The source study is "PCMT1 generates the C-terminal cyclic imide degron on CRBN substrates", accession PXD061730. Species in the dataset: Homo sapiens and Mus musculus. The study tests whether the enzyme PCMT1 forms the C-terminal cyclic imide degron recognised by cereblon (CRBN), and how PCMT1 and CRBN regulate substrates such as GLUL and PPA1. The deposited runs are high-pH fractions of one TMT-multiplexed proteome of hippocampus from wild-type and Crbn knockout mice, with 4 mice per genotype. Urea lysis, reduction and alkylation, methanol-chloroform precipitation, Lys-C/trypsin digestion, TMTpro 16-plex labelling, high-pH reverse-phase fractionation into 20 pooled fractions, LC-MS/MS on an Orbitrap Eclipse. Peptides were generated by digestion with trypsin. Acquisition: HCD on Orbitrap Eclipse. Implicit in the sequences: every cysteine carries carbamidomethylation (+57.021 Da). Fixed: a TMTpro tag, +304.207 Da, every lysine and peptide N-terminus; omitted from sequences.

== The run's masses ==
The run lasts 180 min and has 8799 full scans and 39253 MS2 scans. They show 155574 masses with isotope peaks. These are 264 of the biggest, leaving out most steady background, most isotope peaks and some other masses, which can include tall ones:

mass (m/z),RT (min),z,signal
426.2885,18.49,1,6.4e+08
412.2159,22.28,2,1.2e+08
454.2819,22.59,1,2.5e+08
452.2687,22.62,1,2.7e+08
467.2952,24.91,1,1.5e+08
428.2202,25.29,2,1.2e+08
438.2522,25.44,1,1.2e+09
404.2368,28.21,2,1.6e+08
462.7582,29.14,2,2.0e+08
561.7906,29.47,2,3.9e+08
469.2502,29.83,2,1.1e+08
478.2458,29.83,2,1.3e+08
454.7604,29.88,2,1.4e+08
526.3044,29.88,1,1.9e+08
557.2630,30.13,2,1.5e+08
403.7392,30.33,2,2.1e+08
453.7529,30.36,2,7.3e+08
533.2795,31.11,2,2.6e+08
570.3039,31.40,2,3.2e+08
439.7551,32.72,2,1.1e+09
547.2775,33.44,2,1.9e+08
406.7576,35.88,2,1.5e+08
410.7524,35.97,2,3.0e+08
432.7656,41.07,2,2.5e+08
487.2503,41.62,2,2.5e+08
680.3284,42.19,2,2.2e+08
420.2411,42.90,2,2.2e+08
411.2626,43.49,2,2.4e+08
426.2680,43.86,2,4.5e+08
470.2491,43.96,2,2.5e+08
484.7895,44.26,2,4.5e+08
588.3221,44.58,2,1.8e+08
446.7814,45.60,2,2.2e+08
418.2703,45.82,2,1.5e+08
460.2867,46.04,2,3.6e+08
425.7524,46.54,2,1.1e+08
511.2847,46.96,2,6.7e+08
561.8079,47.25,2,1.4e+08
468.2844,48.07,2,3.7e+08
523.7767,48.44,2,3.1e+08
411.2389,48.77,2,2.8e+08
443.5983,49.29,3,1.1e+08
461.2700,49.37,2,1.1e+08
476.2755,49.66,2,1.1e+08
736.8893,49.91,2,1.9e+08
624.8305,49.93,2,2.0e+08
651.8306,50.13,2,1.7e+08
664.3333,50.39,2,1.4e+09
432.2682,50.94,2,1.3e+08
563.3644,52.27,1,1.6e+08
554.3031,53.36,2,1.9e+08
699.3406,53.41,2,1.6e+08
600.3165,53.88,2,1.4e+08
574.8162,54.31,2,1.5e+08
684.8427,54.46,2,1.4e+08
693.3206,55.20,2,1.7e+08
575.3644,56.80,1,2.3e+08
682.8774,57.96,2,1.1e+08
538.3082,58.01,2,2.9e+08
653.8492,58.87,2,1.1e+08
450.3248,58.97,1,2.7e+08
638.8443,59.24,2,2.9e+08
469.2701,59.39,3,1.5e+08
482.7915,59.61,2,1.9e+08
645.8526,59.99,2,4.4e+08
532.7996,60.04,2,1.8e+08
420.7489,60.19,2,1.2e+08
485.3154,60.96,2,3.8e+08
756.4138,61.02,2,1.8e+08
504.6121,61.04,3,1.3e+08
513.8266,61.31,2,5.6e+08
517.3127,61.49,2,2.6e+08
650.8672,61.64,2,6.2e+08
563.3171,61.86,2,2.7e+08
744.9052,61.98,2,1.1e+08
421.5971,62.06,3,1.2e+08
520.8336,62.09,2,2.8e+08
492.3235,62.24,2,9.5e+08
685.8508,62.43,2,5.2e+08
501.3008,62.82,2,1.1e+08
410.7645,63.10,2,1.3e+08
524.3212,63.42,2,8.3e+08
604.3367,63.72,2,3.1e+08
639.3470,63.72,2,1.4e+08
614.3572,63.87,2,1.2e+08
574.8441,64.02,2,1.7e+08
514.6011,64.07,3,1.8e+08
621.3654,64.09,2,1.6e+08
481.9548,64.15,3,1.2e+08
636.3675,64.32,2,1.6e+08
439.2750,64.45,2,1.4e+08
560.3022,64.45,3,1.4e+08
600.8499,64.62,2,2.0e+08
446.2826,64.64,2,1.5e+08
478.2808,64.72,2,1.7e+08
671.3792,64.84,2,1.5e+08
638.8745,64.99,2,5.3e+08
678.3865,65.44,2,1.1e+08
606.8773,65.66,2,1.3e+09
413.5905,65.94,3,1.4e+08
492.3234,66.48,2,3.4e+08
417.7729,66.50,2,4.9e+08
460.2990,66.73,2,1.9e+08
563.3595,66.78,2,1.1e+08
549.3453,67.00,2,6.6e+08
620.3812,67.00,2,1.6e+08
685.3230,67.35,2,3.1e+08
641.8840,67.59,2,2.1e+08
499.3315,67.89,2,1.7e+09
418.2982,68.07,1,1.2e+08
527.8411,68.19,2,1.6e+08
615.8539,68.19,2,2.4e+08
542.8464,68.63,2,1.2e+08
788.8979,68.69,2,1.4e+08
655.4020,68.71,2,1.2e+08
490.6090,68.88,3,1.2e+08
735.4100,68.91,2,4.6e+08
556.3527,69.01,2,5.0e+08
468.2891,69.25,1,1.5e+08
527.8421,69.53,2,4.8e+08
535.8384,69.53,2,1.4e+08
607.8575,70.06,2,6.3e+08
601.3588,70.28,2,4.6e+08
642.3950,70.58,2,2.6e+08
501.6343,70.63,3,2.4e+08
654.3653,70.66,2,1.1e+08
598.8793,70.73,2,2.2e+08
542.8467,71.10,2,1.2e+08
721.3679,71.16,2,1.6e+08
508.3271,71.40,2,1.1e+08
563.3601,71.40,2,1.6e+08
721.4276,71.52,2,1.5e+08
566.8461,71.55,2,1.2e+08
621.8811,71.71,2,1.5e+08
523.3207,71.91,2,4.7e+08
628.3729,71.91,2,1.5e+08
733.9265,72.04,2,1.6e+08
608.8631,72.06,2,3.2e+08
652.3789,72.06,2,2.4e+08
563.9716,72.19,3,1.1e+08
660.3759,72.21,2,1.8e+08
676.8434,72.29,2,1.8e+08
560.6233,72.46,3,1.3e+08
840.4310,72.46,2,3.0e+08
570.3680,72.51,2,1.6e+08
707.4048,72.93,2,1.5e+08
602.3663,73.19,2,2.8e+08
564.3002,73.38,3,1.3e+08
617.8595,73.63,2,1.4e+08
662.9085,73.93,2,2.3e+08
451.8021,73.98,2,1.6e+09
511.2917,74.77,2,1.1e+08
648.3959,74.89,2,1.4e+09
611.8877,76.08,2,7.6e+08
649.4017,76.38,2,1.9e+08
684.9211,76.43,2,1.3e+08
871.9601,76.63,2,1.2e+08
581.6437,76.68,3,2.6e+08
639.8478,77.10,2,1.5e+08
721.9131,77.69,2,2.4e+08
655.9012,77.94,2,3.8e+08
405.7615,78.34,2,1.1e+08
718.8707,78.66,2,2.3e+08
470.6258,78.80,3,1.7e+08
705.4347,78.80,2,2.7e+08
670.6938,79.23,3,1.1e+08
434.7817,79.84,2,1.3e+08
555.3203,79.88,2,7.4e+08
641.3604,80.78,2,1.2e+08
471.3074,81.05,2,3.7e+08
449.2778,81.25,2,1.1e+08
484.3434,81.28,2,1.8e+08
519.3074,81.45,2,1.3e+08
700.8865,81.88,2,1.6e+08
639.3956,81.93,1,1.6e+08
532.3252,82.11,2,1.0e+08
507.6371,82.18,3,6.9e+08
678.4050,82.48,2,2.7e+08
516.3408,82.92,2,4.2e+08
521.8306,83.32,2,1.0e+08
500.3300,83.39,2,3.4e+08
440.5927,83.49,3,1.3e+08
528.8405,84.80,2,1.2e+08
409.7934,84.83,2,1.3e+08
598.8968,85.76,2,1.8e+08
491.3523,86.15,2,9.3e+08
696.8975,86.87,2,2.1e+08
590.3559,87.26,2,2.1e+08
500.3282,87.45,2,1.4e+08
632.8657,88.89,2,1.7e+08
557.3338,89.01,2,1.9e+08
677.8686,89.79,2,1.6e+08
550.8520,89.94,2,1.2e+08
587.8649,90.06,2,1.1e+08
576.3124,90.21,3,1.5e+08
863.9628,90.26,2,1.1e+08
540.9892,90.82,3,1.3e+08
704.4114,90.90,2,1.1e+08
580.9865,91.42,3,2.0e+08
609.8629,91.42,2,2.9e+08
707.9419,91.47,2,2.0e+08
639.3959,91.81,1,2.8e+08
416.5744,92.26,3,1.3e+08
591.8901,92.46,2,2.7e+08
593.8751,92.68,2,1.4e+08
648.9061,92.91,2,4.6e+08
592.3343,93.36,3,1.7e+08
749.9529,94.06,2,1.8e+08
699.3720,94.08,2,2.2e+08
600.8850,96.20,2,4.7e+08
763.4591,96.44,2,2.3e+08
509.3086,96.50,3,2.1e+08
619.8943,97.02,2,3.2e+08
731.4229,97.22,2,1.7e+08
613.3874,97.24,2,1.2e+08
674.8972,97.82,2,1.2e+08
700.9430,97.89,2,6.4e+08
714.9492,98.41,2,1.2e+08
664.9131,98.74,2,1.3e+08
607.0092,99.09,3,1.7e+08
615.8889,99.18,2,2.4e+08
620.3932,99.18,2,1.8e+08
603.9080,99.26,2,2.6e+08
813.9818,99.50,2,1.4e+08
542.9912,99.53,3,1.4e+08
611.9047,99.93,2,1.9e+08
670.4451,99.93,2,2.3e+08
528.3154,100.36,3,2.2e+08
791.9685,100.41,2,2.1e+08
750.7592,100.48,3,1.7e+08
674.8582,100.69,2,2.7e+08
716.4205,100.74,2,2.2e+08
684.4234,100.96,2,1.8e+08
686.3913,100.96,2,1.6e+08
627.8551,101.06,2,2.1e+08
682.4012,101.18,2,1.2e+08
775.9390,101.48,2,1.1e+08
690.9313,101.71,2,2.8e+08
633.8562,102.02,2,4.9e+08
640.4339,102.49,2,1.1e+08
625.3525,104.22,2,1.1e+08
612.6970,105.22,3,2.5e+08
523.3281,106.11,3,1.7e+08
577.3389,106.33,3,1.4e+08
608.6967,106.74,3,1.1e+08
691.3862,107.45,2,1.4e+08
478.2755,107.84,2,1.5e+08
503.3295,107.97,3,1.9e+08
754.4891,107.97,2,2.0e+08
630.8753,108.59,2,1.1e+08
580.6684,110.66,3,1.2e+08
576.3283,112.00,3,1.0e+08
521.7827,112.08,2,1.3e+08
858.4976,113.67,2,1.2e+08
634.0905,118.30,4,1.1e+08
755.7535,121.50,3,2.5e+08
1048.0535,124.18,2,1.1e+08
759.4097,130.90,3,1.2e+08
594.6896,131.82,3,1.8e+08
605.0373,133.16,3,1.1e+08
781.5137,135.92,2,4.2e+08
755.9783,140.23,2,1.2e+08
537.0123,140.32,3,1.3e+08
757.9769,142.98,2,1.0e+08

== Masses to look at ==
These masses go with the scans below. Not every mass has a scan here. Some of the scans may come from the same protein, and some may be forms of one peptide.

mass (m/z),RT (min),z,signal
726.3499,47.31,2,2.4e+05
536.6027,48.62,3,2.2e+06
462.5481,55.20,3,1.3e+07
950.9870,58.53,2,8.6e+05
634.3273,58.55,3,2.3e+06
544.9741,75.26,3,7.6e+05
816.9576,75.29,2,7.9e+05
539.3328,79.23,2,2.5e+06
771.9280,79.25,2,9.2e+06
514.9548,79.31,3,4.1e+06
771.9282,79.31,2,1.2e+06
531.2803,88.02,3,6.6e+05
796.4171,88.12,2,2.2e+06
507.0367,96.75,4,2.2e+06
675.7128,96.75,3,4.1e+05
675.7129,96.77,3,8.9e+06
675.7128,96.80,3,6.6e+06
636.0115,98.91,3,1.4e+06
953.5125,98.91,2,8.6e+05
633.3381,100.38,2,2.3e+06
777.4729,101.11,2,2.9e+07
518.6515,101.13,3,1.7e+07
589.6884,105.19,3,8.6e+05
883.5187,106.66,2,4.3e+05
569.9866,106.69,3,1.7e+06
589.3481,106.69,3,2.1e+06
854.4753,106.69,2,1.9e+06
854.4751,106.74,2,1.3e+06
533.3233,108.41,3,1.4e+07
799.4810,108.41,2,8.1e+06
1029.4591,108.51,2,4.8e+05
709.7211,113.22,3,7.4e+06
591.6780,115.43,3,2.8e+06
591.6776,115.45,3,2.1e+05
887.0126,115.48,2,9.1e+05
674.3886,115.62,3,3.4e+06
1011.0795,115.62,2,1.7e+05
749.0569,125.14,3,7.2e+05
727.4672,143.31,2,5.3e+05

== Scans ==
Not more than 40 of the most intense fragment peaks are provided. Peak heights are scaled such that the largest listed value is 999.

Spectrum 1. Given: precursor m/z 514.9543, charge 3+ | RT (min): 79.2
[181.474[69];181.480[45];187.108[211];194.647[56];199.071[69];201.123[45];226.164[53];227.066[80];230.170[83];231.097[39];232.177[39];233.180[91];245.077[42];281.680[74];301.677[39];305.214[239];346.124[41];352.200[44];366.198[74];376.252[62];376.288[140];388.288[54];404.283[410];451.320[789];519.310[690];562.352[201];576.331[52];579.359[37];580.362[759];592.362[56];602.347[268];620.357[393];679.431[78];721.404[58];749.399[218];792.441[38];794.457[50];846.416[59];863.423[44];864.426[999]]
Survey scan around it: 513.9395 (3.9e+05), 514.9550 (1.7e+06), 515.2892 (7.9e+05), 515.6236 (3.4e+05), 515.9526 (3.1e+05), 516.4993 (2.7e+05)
Peptide call: VDTEDVEK
P(correct): 0.99
Annotated peaks:
  864.426 b5
  451.320 y1
  580.362 y2
  519.310 b2
  404.283 b1
  620.357 b3
  602.347 b3-H2O
  305.214 intact tag
  749.399 b4
  562.352 y2-H2O
  376.288 a1
  227.066 internal ED-H2O
  679.431 y3
  281.680 y2-H2O²⁺
  846.416 b5-H2O
  721.404 a4
  592.362 a3
  226.164 y1²⁺
  794.457 y4
  245.077 internal ED
  346.124 internal DTE
  231.097 internal TE

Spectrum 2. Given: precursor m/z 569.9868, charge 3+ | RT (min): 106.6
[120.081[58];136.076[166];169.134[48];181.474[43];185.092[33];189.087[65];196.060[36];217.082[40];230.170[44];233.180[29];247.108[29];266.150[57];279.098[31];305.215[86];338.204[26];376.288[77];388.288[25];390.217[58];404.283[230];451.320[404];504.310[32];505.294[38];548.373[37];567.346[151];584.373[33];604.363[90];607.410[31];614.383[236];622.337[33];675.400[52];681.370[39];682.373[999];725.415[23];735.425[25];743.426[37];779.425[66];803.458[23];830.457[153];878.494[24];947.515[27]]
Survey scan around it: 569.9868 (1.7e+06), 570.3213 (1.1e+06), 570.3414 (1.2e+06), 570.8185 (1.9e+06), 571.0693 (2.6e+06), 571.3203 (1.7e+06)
Peptide call: VYDPVSEYK
P(correct): 0.99
Annotated peaks:
  682.373 b3
  451.320 y1
  614.383 y2
  404.283 b1
  136.076 immonium Y
  830.457 y4
  567.346 b2
  305.215 intact tag
  376.288 a1
  779.425 b4
  189.087 internal SE-CO
  217.082 internal SE
  743.426 y3
  279.098 internal YD
  947.515 b6-H2O
  878.494 b5
  725.415 y3-H2O

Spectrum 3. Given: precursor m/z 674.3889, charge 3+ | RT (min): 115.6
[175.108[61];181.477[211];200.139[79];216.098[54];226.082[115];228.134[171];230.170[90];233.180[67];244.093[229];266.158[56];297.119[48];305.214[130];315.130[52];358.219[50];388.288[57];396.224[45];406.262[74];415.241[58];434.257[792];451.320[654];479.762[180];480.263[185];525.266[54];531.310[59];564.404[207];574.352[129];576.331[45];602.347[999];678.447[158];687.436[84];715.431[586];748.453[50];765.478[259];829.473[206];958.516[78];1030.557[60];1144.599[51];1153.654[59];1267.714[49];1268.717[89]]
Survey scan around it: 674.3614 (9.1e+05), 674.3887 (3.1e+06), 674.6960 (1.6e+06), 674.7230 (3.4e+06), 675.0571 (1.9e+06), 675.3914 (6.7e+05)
Peptide call: EPALNEANLSNLK
P(correct): 0.99
Annotated peaks:
  602.347 b3
  434.257 b1
  451.320 y1
  715.431 b4
  765.478 y4
  244.093 internal NE
  564.404 y2
  829.473 b5
  228.134 internal LN
  678.447 y3
  305.214 intact tag
  574.352 a3
  226.082 internal NE-H2O
  687.436 a4
  200.139 internal LN-CO
  958.516 b6
  406.262 a1
  531.310 b2
  216.098 internal NE-CO
  525.266 internal PALNE
  315.130 internal NEA
  748.453 y4-NH3
  297.119 internal NEA-H2O
  396.224 internal PALN

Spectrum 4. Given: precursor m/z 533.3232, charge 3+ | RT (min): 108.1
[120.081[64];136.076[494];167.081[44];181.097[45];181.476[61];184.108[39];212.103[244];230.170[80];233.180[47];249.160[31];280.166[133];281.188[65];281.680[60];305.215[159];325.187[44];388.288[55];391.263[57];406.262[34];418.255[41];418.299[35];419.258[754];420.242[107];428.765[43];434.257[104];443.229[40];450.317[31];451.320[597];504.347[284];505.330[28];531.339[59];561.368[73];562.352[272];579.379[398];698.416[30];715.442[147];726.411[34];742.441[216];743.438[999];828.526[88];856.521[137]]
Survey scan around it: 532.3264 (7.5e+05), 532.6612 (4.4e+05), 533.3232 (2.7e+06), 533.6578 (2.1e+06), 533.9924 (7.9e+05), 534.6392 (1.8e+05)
Peptide call: NLPNLYQK
P(correct): 0.99
Annotated peaks:
  743.438 b4
  419.258 b1
  451.320 y1
  136.076 immonium Y
  579.379 y2
  504.347 a2
  562.352 y2-NH3
  212.103 internal PN
  742.441 y3
  305.215 intact tag
  715.442 a4
  856.521 b5
  828.526 a5
  561.368 y2-H2O
  281.680 y2-NH3²⁺
  391.263 a1
  325.187 internal LPN
  184.108 internal PN-CO
  726.411 b4-NH3

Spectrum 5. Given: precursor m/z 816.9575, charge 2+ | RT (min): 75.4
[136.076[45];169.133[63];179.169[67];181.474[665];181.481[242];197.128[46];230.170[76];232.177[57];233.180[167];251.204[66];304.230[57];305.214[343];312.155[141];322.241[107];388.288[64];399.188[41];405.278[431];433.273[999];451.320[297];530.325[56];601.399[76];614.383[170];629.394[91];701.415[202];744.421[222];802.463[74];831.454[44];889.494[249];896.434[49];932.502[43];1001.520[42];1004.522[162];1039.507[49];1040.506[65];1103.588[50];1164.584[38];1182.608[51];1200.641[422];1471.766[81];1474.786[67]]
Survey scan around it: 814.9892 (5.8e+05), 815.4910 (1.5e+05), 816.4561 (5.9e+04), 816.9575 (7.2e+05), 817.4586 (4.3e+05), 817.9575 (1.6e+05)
Peptide call: QPVDSTSYK
P(correct): 0.99
Annotated peaks:
  433.273 b1
  405.278 a1
  1200.641 y8
  305.214 intact tag
  451.320 y1
  889.494 y5
  744.421 b4
  701.415 y3
  614.383 y2
  1004.522 y6
  312.155 internal PVD
  629.394 b3
  601.399 a3
  802.463 y4
  169.133 internal PV-CO
  530.325 b2
  1103.588 y7
  197.128 internal PV
  136.076 immonium Y
  831.454 b5
  932.502 b6
  1001.520 b7-H2O
  399.188 internal PVDS
  1164.584 b8-H2O

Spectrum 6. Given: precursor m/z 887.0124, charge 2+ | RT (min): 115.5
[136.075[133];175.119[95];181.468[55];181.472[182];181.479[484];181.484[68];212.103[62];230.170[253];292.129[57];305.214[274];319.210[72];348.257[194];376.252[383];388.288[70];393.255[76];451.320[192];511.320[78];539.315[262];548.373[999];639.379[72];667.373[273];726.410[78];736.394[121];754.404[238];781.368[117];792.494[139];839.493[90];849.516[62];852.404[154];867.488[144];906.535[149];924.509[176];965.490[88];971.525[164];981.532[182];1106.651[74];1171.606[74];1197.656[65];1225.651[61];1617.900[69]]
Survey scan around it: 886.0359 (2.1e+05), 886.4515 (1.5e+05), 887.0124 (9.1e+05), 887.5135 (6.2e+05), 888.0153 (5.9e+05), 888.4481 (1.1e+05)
Peptide call: AYQSLGGPFPK
P(correct): 0.99
Annotated peaks:
  548.373 y2
  376.252 b1
  305.214 intact tag
  667.373 b3
  539.315 b2
  754.404 b4
  348.257 a1
  451.320 y1
  981.532 b7
  924.509 b6
  906.535 y6
  867.488 b5
  792.494 y4
  136.075 immonium Y
  736.394 b4-H2O
  839.493 a5
  726.410 a4
  511.320 a2
  1106.651 y8
  639.379 a3
  1197.656 a9
  212.103 internal GGP
  849.516 y5
  1225.651 b9
  292.129 internal YQ

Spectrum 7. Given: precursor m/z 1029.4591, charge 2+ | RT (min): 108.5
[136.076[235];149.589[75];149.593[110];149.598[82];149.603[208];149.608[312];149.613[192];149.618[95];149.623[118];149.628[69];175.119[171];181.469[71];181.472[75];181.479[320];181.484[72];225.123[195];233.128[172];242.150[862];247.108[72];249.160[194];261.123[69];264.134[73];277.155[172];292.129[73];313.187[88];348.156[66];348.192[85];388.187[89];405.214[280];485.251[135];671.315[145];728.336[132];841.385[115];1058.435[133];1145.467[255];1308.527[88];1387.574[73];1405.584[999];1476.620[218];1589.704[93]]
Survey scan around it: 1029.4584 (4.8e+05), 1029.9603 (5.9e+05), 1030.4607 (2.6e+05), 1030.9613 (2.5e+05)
Peptide call: unidentified

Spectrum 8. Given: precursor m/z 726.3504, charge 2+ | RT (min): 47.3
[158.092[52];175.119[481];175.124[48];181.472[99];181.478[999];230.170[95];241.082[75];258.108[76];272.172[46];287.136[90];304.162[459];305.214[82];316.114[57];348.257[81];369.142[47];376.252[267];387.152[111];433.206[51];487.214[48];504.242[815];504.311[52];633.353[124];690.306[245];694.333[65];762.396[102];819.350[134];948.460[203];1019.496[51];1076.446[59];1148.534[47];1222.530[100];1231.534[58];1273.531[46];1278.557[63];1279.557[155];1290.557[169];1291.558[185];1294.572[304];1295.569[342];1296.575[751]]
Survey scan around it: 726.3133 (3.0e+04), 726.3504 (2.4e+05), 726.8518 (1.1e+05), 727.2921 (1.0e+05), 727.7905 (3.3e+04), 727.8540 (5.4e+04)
Peptide call: AQEEADAEER
P(correct): 0.99
Annotated peaks:
  504.242 y4
  175.119 y1
  304.162 y2
  376.252 b1
  690.306 y6
  948.460 b6
  819.350 y7
  633.353 b3
  387.152 internal QEE
  762.396 b4
  287.136 y2-NH3
  305.214 intact tag
  348.257 a1
  258.108 internal QE
  1076.446 y9
  316.114 internal EAD
  504.311 b2
  158.092 y1-NH3
  433.206 y3
  1019.496 b7
  487.214 y4-NH3
  1148.534 b8
  369.142 internal QEE-H2O

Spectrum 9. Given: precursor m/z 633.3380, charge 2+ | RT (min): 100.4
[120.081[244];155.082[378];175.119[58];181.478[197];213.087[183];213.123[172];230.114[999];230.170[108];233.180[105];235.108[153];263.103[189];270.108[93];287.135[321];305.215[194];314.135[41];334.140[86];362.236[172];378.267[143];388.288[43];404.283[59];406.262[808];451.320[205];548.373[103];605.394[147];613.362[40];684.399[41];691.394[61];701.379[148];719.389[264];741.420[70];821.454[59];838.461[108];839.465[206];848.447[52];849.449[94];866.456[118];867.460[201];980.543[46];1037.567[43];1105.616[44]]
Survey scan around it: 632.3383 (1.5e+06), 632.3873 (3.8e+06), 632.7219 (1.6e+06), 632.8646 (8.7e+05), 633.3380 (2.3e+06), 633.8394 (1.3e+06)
Peptide call: TPESFLGPN
P(correct): 0.99
Annotated peaks:
  230.114 y2
  406.262 b1
  155.082 internal GP
  287.135 y3
  719.389 b4
  120.081 immonium F
  305.215 intact tag
  213.087 y2-NH3
  235.108 internal SF
  701.379 b4-H2O
  378.267 a1
  866.456 b5
  838.461 a5
  270.108 y3-NH3
  691.394 a4
  848.447 b5-H2O
  314.135 internal PES

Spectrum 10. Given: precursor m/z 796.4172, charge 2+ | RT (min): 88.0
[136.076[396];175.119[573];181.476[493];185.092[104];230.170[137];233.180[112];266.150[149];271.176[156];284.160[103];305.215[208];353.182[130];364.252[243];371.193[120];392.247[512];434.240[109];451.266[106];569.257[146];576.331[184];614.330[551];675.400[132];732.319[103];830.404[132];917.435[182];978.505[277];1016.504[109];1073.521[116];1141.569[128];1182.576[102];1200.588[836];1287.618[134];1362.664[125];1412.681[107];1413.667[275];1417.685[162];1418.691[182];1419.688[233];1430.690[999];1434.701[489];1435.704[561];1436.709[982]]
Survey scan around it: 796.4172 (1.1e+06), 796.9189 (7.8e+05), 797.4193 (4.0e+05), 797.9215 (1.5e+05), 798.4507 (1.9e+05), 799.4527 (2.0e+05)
Peptide call: SPSVSSEYYIR
P(correct): 0.99
Annotated peaks:
  1200.588 y10
  175.119 y1
  614.330 y4
  392.247 b1
  136.076 immonium Y
  978.505 b7
  364.252 a1
  305.215 intact tag
  576.331 b3
  917.435 y7
  271.176 y2-NH3
  266.150 internal PSV-H2O
  569.257 internal EYYI
  675.400 b4
  830.404 y6
  1141.569 b8
  371.193 internal PSVS
  1016.504 y8
  434.240 y3-NH3
  451.266 y3
  185.092 internal PS
  284.160 internal PSV
  1182.576 y10-H2O

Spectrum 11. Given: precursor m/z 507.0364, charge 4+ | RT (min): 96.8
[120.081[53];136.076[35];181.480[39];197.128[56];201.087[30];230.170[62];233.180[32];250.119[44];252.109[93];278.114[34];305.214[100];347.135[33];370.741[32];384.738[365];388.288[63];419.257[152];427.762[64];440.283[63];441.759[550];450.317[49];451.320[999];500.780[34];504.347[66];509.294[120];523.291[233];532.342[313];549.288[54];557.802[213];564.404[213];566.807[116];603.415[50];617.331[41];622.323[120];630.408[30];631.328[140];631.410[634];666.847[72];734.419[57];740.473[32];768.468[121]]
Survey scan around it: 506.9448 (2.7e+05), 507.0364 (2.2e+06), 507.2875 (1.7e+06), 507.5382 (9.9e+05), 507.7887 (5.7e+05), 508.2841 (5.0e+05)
Peptide call: NIVHNYSEAEIK
P(correct): 0.99
Annotated peaks:
  451.320 y1
  631.410 b3
  441.759 b5²⁺
  384.738 b4²⁺
  532.342 b2
  523.291 b6²⁺
  564.404 y2
  557.802 b7-H2O²⁺
  419.257 b1
  631.328 b8²⁺
  768.468 b4
  622.323 b8-H2O²⁺
  566.807 b7²⁺
  305.214 intact tag
  252.109 internal HN
  666.847 b9²⁺
  504.347 a2
  603.415 a3
  250.119 internal NY-CO
  136.076 immonium Y
  278.114 internal NY
  740.473 a4
  201.087 internal EA

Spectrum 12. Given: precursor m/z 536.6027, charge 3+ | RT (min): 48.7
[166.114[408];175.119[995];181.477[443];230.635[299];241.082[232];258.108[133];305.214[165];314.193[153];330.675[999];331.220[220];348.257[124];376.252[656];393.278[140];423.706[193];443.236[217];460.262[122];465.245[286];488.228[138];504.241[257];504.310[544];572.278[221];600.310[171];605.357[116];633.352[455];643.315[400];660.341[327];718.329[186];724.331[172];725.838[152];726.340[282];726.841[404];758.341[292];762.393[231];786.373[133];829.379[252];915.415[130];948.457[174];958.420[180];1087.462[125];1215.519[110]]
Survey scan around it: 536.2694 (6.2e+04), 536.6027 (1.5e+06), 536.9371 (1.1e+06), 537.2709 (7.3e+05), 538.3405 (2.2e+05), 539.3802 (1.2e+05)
Compared with scan 8, the neutral mass is about 156.10 Da heavier. Recurring here: scan 8's b1, b2, b3, b4, b6 and y1. Shifted by that mass: that scan's y2 to 460.262 (y3 here), y4 to 660.341 (y5 here).
Peptide call: AQEEADAEERR
P(correct): 0.99
Annotated peaks:
  330.675 y5²⁺
  175.119 y1
  376.252 b1
  504.310 b2
  633.352 b3
  166.114 y2²⁺
  643.315 y5-NH3
  660.341 y5
  230.635 y3²⁺
  758.341 y6-NH3
  829.379 y7-NH3
  762.393 b4
  572.278 y4-NH3
  331.220 y2
  443.236 y3-NH3
  423.706 y7²⁺
  958.420 y8-NH3
  948.457 b6
  305.214 intact tag
  314.193 y2-NH3
  488.228 y8²⁺
  258.108 internal QE
  1087.462 y9-NH3
  348.257 a1
  460.262 y3
  605.357 a3
  1215.519 y10-NH3

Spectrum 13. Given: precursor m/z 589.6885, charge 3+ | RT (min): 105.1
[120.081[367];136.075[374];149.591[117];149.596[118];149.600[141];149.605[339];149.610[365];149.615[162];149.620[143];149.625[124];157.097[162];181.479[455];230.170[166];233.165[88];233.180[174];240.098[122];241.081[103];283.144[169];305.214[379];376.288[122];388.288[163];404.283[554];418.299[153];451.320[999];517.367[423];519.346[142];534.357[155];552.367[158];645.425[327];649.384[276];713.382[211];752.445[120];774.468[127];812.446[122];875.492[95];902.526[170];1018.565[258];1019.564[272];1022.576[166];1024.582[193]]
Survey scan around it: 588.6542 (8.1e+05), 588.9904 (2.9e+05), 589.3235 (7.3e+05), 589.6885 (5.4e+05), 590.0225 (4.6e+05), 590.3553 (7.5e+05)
Peptide call: VLQEQIAETK
P(correct): 0.99
Annotated peaks:
  451.320 y1
  404.283 b1
  517.367 b2
  305.214 intact tag
  645.425 b3
  902.526 b5
  552.367 y2
  534.357 y2-H2O
  774.468 b4
  376.288 a1
  752.445 y4

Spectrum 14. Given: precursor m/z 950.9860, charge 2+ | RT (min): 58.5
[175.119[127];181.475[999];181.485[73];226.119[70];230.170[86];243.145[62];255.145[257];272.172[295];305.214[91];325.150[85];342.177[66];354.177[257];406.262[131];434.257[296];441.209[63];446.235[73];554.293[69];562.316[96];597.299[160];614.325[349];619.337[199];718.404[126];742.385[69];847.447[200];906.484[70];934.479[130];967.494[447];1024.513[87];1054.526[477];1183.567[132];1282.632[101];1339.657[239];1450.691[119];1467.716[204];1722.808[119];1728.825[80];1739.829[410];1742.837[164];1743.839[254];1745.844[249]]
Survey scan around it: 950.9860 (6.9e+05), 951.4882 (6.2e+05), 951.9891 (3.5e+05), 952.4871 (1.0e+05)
Peptide call: EQGVESPGAQPASSPR
P(correct): 0.99
Annotated peaks:
  1054.526 y11
  967.494 y10
  614.325 y6
  434.257 b1
  272.172 y2
  354.177 internal PGAQ
  255.145 y2-NH3
  1339.657 y14
  1467.716 y15
  847.447 b5
  619.337 b3
  597.299 y6-NH3
  1183.567 y12
  406.262 a1
  934.479 b6
  175.119 y1
  718.404 b4
  1450.691 y15-NH3
  1282.632 y13
  562.316 b2
  305.214 intact tag
  446.235 y4
  226.119 internal QP
  906.484 a6
  742.385 y7
  342.177 y3-NH3

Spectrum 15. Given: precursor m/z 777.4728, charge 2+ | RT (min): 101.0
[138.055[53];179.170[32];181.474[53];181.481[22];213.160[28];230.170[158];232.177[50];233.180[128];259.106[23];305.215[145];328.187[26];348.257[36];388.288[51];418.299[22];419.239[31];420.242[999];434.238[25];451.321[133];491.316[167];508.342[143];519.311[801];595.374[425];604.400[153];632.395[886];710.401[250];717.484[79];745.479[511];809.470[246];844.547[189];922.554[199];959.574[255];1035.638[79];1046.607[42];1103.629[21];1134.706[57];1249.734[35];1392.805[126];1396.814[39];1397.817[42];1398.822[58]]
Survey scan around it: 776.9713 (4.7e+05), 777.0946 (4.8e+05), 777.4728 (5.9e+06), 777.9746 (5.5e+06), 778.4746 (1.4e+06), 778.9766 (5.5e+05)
Peptide call: DVIIVDSGK
P(correct): 0.99
Annotated peaks:
  420.242 b1
  632.395 b3
  519.311 b2
  745.479 b4
  595.374 y3
  959.574 b6
  710.401 y4
  809.470 y5
  922.554 y6
  844.547 b5
  491.316 a2
  604.400 a3
  305.215 intact tag
  508.342 y2
  451.321 y1
  717.484 a4
  1035.638 y7
  1134.706 y8
  1046.607 b7
  213.160 internal VI
  328.187 internal IVD
  1103.629 b8

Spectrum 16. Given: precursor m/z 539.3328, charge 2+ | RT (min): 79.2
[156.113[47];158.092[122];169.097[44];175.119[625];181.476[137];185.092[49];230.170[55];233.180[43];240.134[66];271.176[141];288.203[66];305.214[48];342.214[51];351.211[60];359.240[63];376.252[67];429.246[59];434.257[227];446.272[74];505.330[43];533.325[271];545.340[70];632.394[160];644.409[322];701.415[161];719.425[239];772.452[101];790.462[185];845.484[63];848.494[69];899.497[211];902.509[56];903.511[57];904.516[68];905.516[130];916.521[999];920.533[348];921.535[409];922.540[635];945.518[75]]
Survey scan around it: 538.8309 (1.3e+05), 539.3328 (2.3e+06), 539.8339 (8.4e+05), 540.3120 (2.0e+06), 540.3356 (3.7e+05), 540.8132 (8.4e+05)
Peptide call: EVVSALR
P(correct): 0.99
Annotated peaks:
  175.119 y1
  644.409 y6
  533.325 b2
  719.425 b4
  434.257 b1
  790.462 b5
  701.415 b4-H2O
  632.394 b3
  271.176 y2-NH3
  158.092 y1-NH3
  772.452 b5-H2O
  446.272 y4
  545.340 y5
  288.203 y2
  359.240 y3
  429.246 y4-NH3
  342.214 y3-NH3
  305.214 intact tag
  505.330 a2

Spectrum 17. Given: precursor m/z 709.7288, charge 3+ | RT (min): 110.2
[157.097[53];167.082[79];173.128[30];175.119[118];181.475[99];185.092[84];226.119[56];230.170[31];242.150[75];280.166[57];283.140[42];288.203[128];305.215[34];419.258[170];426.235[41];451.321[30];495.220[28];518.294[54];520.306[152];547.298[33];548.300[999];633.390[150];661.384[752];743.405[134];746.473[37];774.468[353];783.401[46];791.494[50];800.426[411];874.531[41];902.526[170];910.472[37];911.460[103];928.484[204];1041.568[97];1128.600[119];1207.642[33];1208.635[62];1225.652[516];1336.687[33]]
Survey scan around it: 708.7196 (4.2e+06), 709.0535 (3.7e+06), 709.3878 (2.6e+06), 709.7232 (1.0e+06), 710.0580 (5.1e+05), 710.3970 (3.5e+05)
Peptide call: NEILQPSLQGPQTELR
P(correct): 0.99
Annotated peaks:
  548.300 b2
  661.384 b3
  1225.652 y11
  800.426 y7
  774.468 b4
  928.484 y8
  902.526 b5
  419.258 b1
  520.306 a2
  633.390 a3
  743.405 y6
  288.203 y2
  1128.600 y10
  175.119 y1
  911.460 y8-NH3
  1041.568 y9
  185.092 internal PS
  167.082 internal PS-H2O
  242.150 internal LQ
  1208.635 y11-NH3
  226.119 internal QP
  518.294 y4
  157.097 internal PS-CO
  783.401 y7-NH3
  283.140 internal QGP
  426.235 internal LQPS
  874.531 a5
  746.473 a4
  910.472 y8-H2O
  305.215 intact tag
  1336.687 y12-NH3
  1207.642 y11-H2O

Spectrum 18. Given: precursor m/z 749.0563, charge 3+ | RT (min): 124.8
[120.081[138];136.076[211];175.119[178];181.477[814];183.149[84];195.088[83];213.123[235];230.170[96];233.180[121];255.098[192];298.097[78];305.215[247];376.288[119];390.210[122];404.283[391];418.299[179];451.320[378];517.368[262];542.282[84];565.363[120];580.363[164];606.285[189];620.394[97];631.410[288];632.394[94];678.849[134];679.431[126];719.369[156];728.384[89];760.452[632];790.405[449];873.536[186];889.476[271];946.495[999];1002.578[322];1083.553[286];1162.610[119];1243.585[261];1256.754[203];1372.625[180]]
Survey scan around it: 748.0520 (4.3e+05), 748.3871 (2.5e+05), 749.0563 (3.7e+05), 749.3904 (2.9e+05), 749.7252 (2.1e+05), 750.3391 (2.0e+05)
Peptide call: VLNELECHGVALSEQSR
P(correct): 0.99
Annotated peaks:
  946.495 y9
  760.452 b4
  790.405 y7
  404.283 b1
  1002.578 b6
  631.410 b3
  1083.553 y10
  889.476 y8
  517.368 b2
  1243.585 y11
  305.215 intact tag
  606.285 y5
  873.536 b5
  1372.625 y12
  175.119 y1
  719.369 y6
  678.849 b9²⁺
  390.210 y3
  1162.610 b7
  376.288 a1
  728.384 b10²⁺
  542.282 y10²⁺
  195.088 internal HG
  298.097 internal CH

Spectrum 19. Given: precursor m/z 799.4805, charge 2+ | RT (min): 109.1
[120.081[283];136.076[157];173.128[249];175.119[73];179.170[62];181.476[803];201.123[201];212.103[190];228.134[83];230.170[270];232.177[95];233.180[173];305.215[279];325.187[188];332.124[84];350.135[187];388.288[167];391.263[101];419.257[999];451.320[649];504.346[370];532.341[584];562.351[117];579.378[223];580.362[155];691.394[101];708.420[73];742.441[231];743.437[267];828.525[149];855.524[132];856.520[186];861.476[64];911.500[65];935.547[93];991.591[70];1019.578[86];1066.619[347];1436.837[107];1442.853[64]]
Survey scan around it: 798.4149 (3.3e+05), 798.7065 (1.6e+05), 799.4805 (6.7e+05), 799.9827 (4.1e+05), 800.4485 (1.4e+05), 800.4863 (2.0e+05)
The same neutral mass as scan 4, at another charge. The peaks in common include that scan's b1, b4, b5, y1, y2 and y3.
Peptide call: NLPNLYQK
P(correct): 0.99
Annotated peaks:
  419.257 b1
  451.320 y1
  532.341 b2
  504.346 a2
  1066.619 y6
  305.215 intact tag
  743.437 b4
  742.441 y3
  579.378 y2
  212.103 internal PN
  325.187 internal LPN
  856.520 b5
  136.076 immonium Y
  828.525 a5
  855.524 y4
  562.351 y2-NH3
  391.263 a1
  1019.578 b6
  228.134 internal NL
  991.591 a6

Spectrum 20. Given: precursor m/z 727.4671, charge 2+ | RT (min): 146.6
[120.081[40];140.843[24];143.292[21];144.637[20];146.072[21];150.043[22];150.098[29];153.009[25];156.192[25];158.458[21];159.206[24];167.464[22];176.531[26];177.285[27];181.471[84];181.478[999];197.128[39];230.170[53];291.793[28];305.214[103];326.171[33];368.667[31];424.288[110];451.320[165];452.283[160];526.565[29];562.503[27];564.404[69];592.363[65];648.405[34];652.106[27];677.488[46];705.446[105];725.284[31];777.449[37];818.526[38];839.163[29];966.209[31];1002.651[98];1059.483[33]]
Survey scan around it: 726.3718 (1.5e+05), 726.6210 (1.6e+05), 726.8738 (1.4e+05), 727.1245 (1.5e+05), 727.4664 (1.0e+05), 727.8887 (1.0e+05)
Peptide call: FPVELIK
P(correct): 0.80
Runners-up: FPVEIIK - 0.15
The I/L forms fit the peaks equally well.
Annotated peaks, taking the likeliest candidate:
  451.320 y1
  452.283 b1
  424.288 a1
  305.214 intact tag
  1002.651 y6
  564.404 y2
  677.488 y3
  120.081 immonium F
  777.449 b4
  648.405 b3
  326.171 internal PVE

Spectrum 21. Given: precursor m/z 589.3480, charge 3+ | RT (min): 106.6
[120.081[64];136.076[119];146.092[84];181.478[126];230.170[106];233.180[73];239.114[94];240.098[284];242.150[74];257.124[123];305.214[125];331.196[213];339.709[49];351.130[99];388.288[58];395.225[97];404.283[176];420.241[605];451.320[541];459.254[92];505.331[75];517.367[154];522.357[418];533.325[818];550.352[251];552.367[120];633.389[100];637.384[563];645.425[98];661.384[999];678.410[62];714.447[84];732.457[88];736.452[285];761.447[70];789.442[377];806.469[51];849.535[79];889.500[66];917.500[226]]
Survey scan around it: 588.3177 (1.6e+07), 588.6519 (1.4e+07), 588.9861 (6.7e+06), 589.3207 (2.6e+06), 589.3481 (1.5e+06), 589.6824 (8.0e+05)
Peptide call: DLQQQLVDAK
P(correct): 0.99
Annotated peaks:
  661.384 b3
  533.325 b2
  420.241 b1
  637.384 y3
  451.320 y1
  522.357 y2
  789.442 b4
  736.452 y4
  917.500 b5
  305.214 intact tag
  257.124 internal QQ
  633.389 a3
  849.535 y5
  505.331 a2
  242.150 internal LQ
  761.447 a4
  889.500 a5

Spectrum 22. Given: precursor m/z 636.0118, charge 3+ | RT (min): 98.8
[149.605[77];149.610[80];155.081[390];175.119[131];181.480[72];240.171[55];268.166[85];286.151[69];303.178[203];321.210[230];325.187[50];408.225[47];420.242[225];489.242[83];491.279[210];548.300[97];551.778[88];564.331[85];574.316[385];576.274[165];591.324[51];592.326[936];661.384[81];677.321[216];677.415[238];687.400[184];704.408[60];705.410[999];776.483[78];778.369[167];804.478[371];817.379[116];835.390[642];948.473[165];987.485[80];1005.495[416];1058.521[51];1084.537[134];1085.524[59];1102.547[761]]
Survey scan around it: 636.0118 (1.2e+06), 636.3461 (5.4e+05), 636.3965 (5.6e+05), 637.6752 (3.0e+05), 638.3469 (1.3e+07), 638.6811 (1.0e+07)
Peptide call: DATLVPGLGTTSGEQR
P(correct): 0.99
Annotated peaks:
  705.410 b4
  592.326 b3
  1102.547 y11
  835.390 y8
  1005.495 y10
  155.081 internal PG
  574.316 b3-H2O
  804.478 b5
  677.415 a4
  420.242 b1
  677.321 y6
  491.279 b2
  303.178 y2
  687.400 b4-H2O
  778.369 y7
  576.274 y5
  948.473 y9
  1084.537 y11-H2O
  175.119 y1
  817.379 y8-H2O
  551.778 y11²⁺
  268.166 internal PGL
  564.331 a3
  489.242 y4
  987.485 y10-H2O
  776.483 a5
  286.151 y2-NH3
  1085.524 y11-NH3
  325.187 internal PGLG

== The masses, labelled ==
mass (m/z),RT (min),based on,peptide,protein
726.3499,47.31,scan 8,AQEEADAEER,Vgf
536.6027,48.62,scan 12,AQEEADAEERR,Vgf
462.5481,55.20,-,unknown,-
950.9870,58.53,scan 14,EQGVESPGAQPASSPR,Txlna
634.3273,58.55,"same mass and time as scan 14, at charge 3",EQGVESPGAQPASSPR,Txlna
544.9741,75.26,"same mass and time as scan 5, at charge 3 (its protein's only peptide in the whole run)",QPVDSTSYK,Ptprm (rests on one peptide)
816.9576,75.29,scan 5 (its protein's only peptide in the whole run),QPVDSTSYK,Ptprm (rests on one peptide)
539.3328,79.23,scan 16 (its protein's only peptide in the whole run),EVVSALR,Rapgef1 (or a close relative) (rests on one peptide)
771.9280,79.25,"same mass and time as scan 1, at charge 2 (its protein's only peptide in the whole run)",VDTEDVEK,Sae1 (rests on one peptide)
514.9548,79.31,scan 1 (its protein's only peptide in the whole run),VDTEDVEK,Sae1 (rests on one peptide)
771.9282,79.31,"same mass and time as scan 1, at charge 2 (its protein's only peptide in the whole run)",VDTEDVEK,Sae1 (rests on one peptide)
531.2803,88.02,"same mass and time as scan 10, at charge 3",SPSVSSEYYIR,Lmtk3
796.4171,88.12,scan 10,SPSVSSEYYIR,Lmtk3
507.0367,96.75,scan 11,NIVHNYSEAEIK,Epn1 (or a close relative)
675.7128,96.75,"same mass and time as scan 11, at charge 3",NIVHNYSEAEIK,Epn1 (or a close relative)
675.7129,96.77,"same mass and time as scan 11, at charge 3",NIVHNYSEAEIK,Epn1 (or a close relative)
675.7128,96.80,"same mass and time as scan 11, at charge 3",NIVHNYSEAEIK,Epn1 (or a close relative)
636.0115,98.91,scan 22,DATLVPGLGTTSGEQR,Lmtk3
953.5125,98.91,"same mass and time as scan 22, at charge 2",DATLVPGLGTTSGEQR,Lmtk3
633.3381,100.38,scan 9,TPESFLGPN,Epn1 (or a close relative)
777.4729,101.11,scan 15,DVIIVDSGK,Ppib
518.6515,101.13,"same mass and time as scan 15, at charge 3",DVIIVDSGK,Ppib
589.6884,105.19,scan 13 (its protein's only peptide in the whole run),VLQEQIAETK,Gcc1 (rests on one peptide)
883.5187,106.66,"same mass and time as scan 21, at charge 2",DLQQQLVDAK,Txlna
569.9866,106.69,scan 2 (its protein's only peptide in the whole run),VYDPVSEYK,Mtmr1 (rests on one peptide)
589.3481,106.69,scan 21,DLQQQLVDAK,Txlna
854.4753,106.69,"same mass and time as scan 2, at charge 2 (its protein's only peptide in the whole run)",VYDPVSEYK,Mtmr1 (rests on one peptide)
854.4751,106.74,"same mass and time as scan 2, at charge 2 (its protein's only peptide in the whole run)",VYDPVSEYK,Mtmr1 (rests on one peptide)
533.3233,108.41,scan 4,NLPNLYQK,Stip1
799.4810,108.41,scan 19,NLPNLYQK,Stip1
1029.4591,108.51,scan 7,unknown,-
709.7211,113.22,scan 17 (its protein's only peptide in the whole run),NEILQPSLQGPQTELR,Klhl22 (rests on one peptide)
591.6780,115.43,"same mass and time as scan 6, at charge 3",AYQSLGGPFPK,Vgf
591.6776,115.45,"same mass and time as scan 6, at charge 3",AYQSLGGPFPK,Vgf
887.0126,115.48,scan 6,AYQSLGGPFPK,Vgf
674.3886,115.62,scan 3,EPALNEANLSNLK,Psme1
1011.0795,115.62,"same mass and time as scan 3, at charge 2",EPALNEANLSNLK,Psme1
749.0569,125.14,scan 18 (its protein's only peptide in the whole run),VLNELECHGVALSEQSR,Fchsd2 (rests on one peptide)
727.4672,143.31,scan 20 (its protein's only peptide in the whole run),FPVELIK (I or L uncertain),Amigo1 (rests on one peptide)

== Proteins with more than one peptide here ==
- Scans 6, 8 and 12: 3 peptides of Neurosecretory protein VGF (Vgf, Q0VGU4). These scans cover residues 271-281 and 588-598 of its 617 residues.
- Scans 9 and 11: 2 peptides of Epsin-1 (Epn1, Q80VP1). These scans cover residues 12-23 and 469-477 of its 575 residues. Each could also come from a close relative.
- Scans 10 and 22: 2 peptides of non-specific serine/threonine protein kinase (Lmtk3, A0A3B2WCD2). These scans cover residues 531-541 and 1122-1137 of its 1446 residues.
- Scans 14 and 21: 2 peptides of Alpha-taxilin (Txlna, Q6PAM1). These scans cover residues 331-340 and 510-525 of its 554 residues.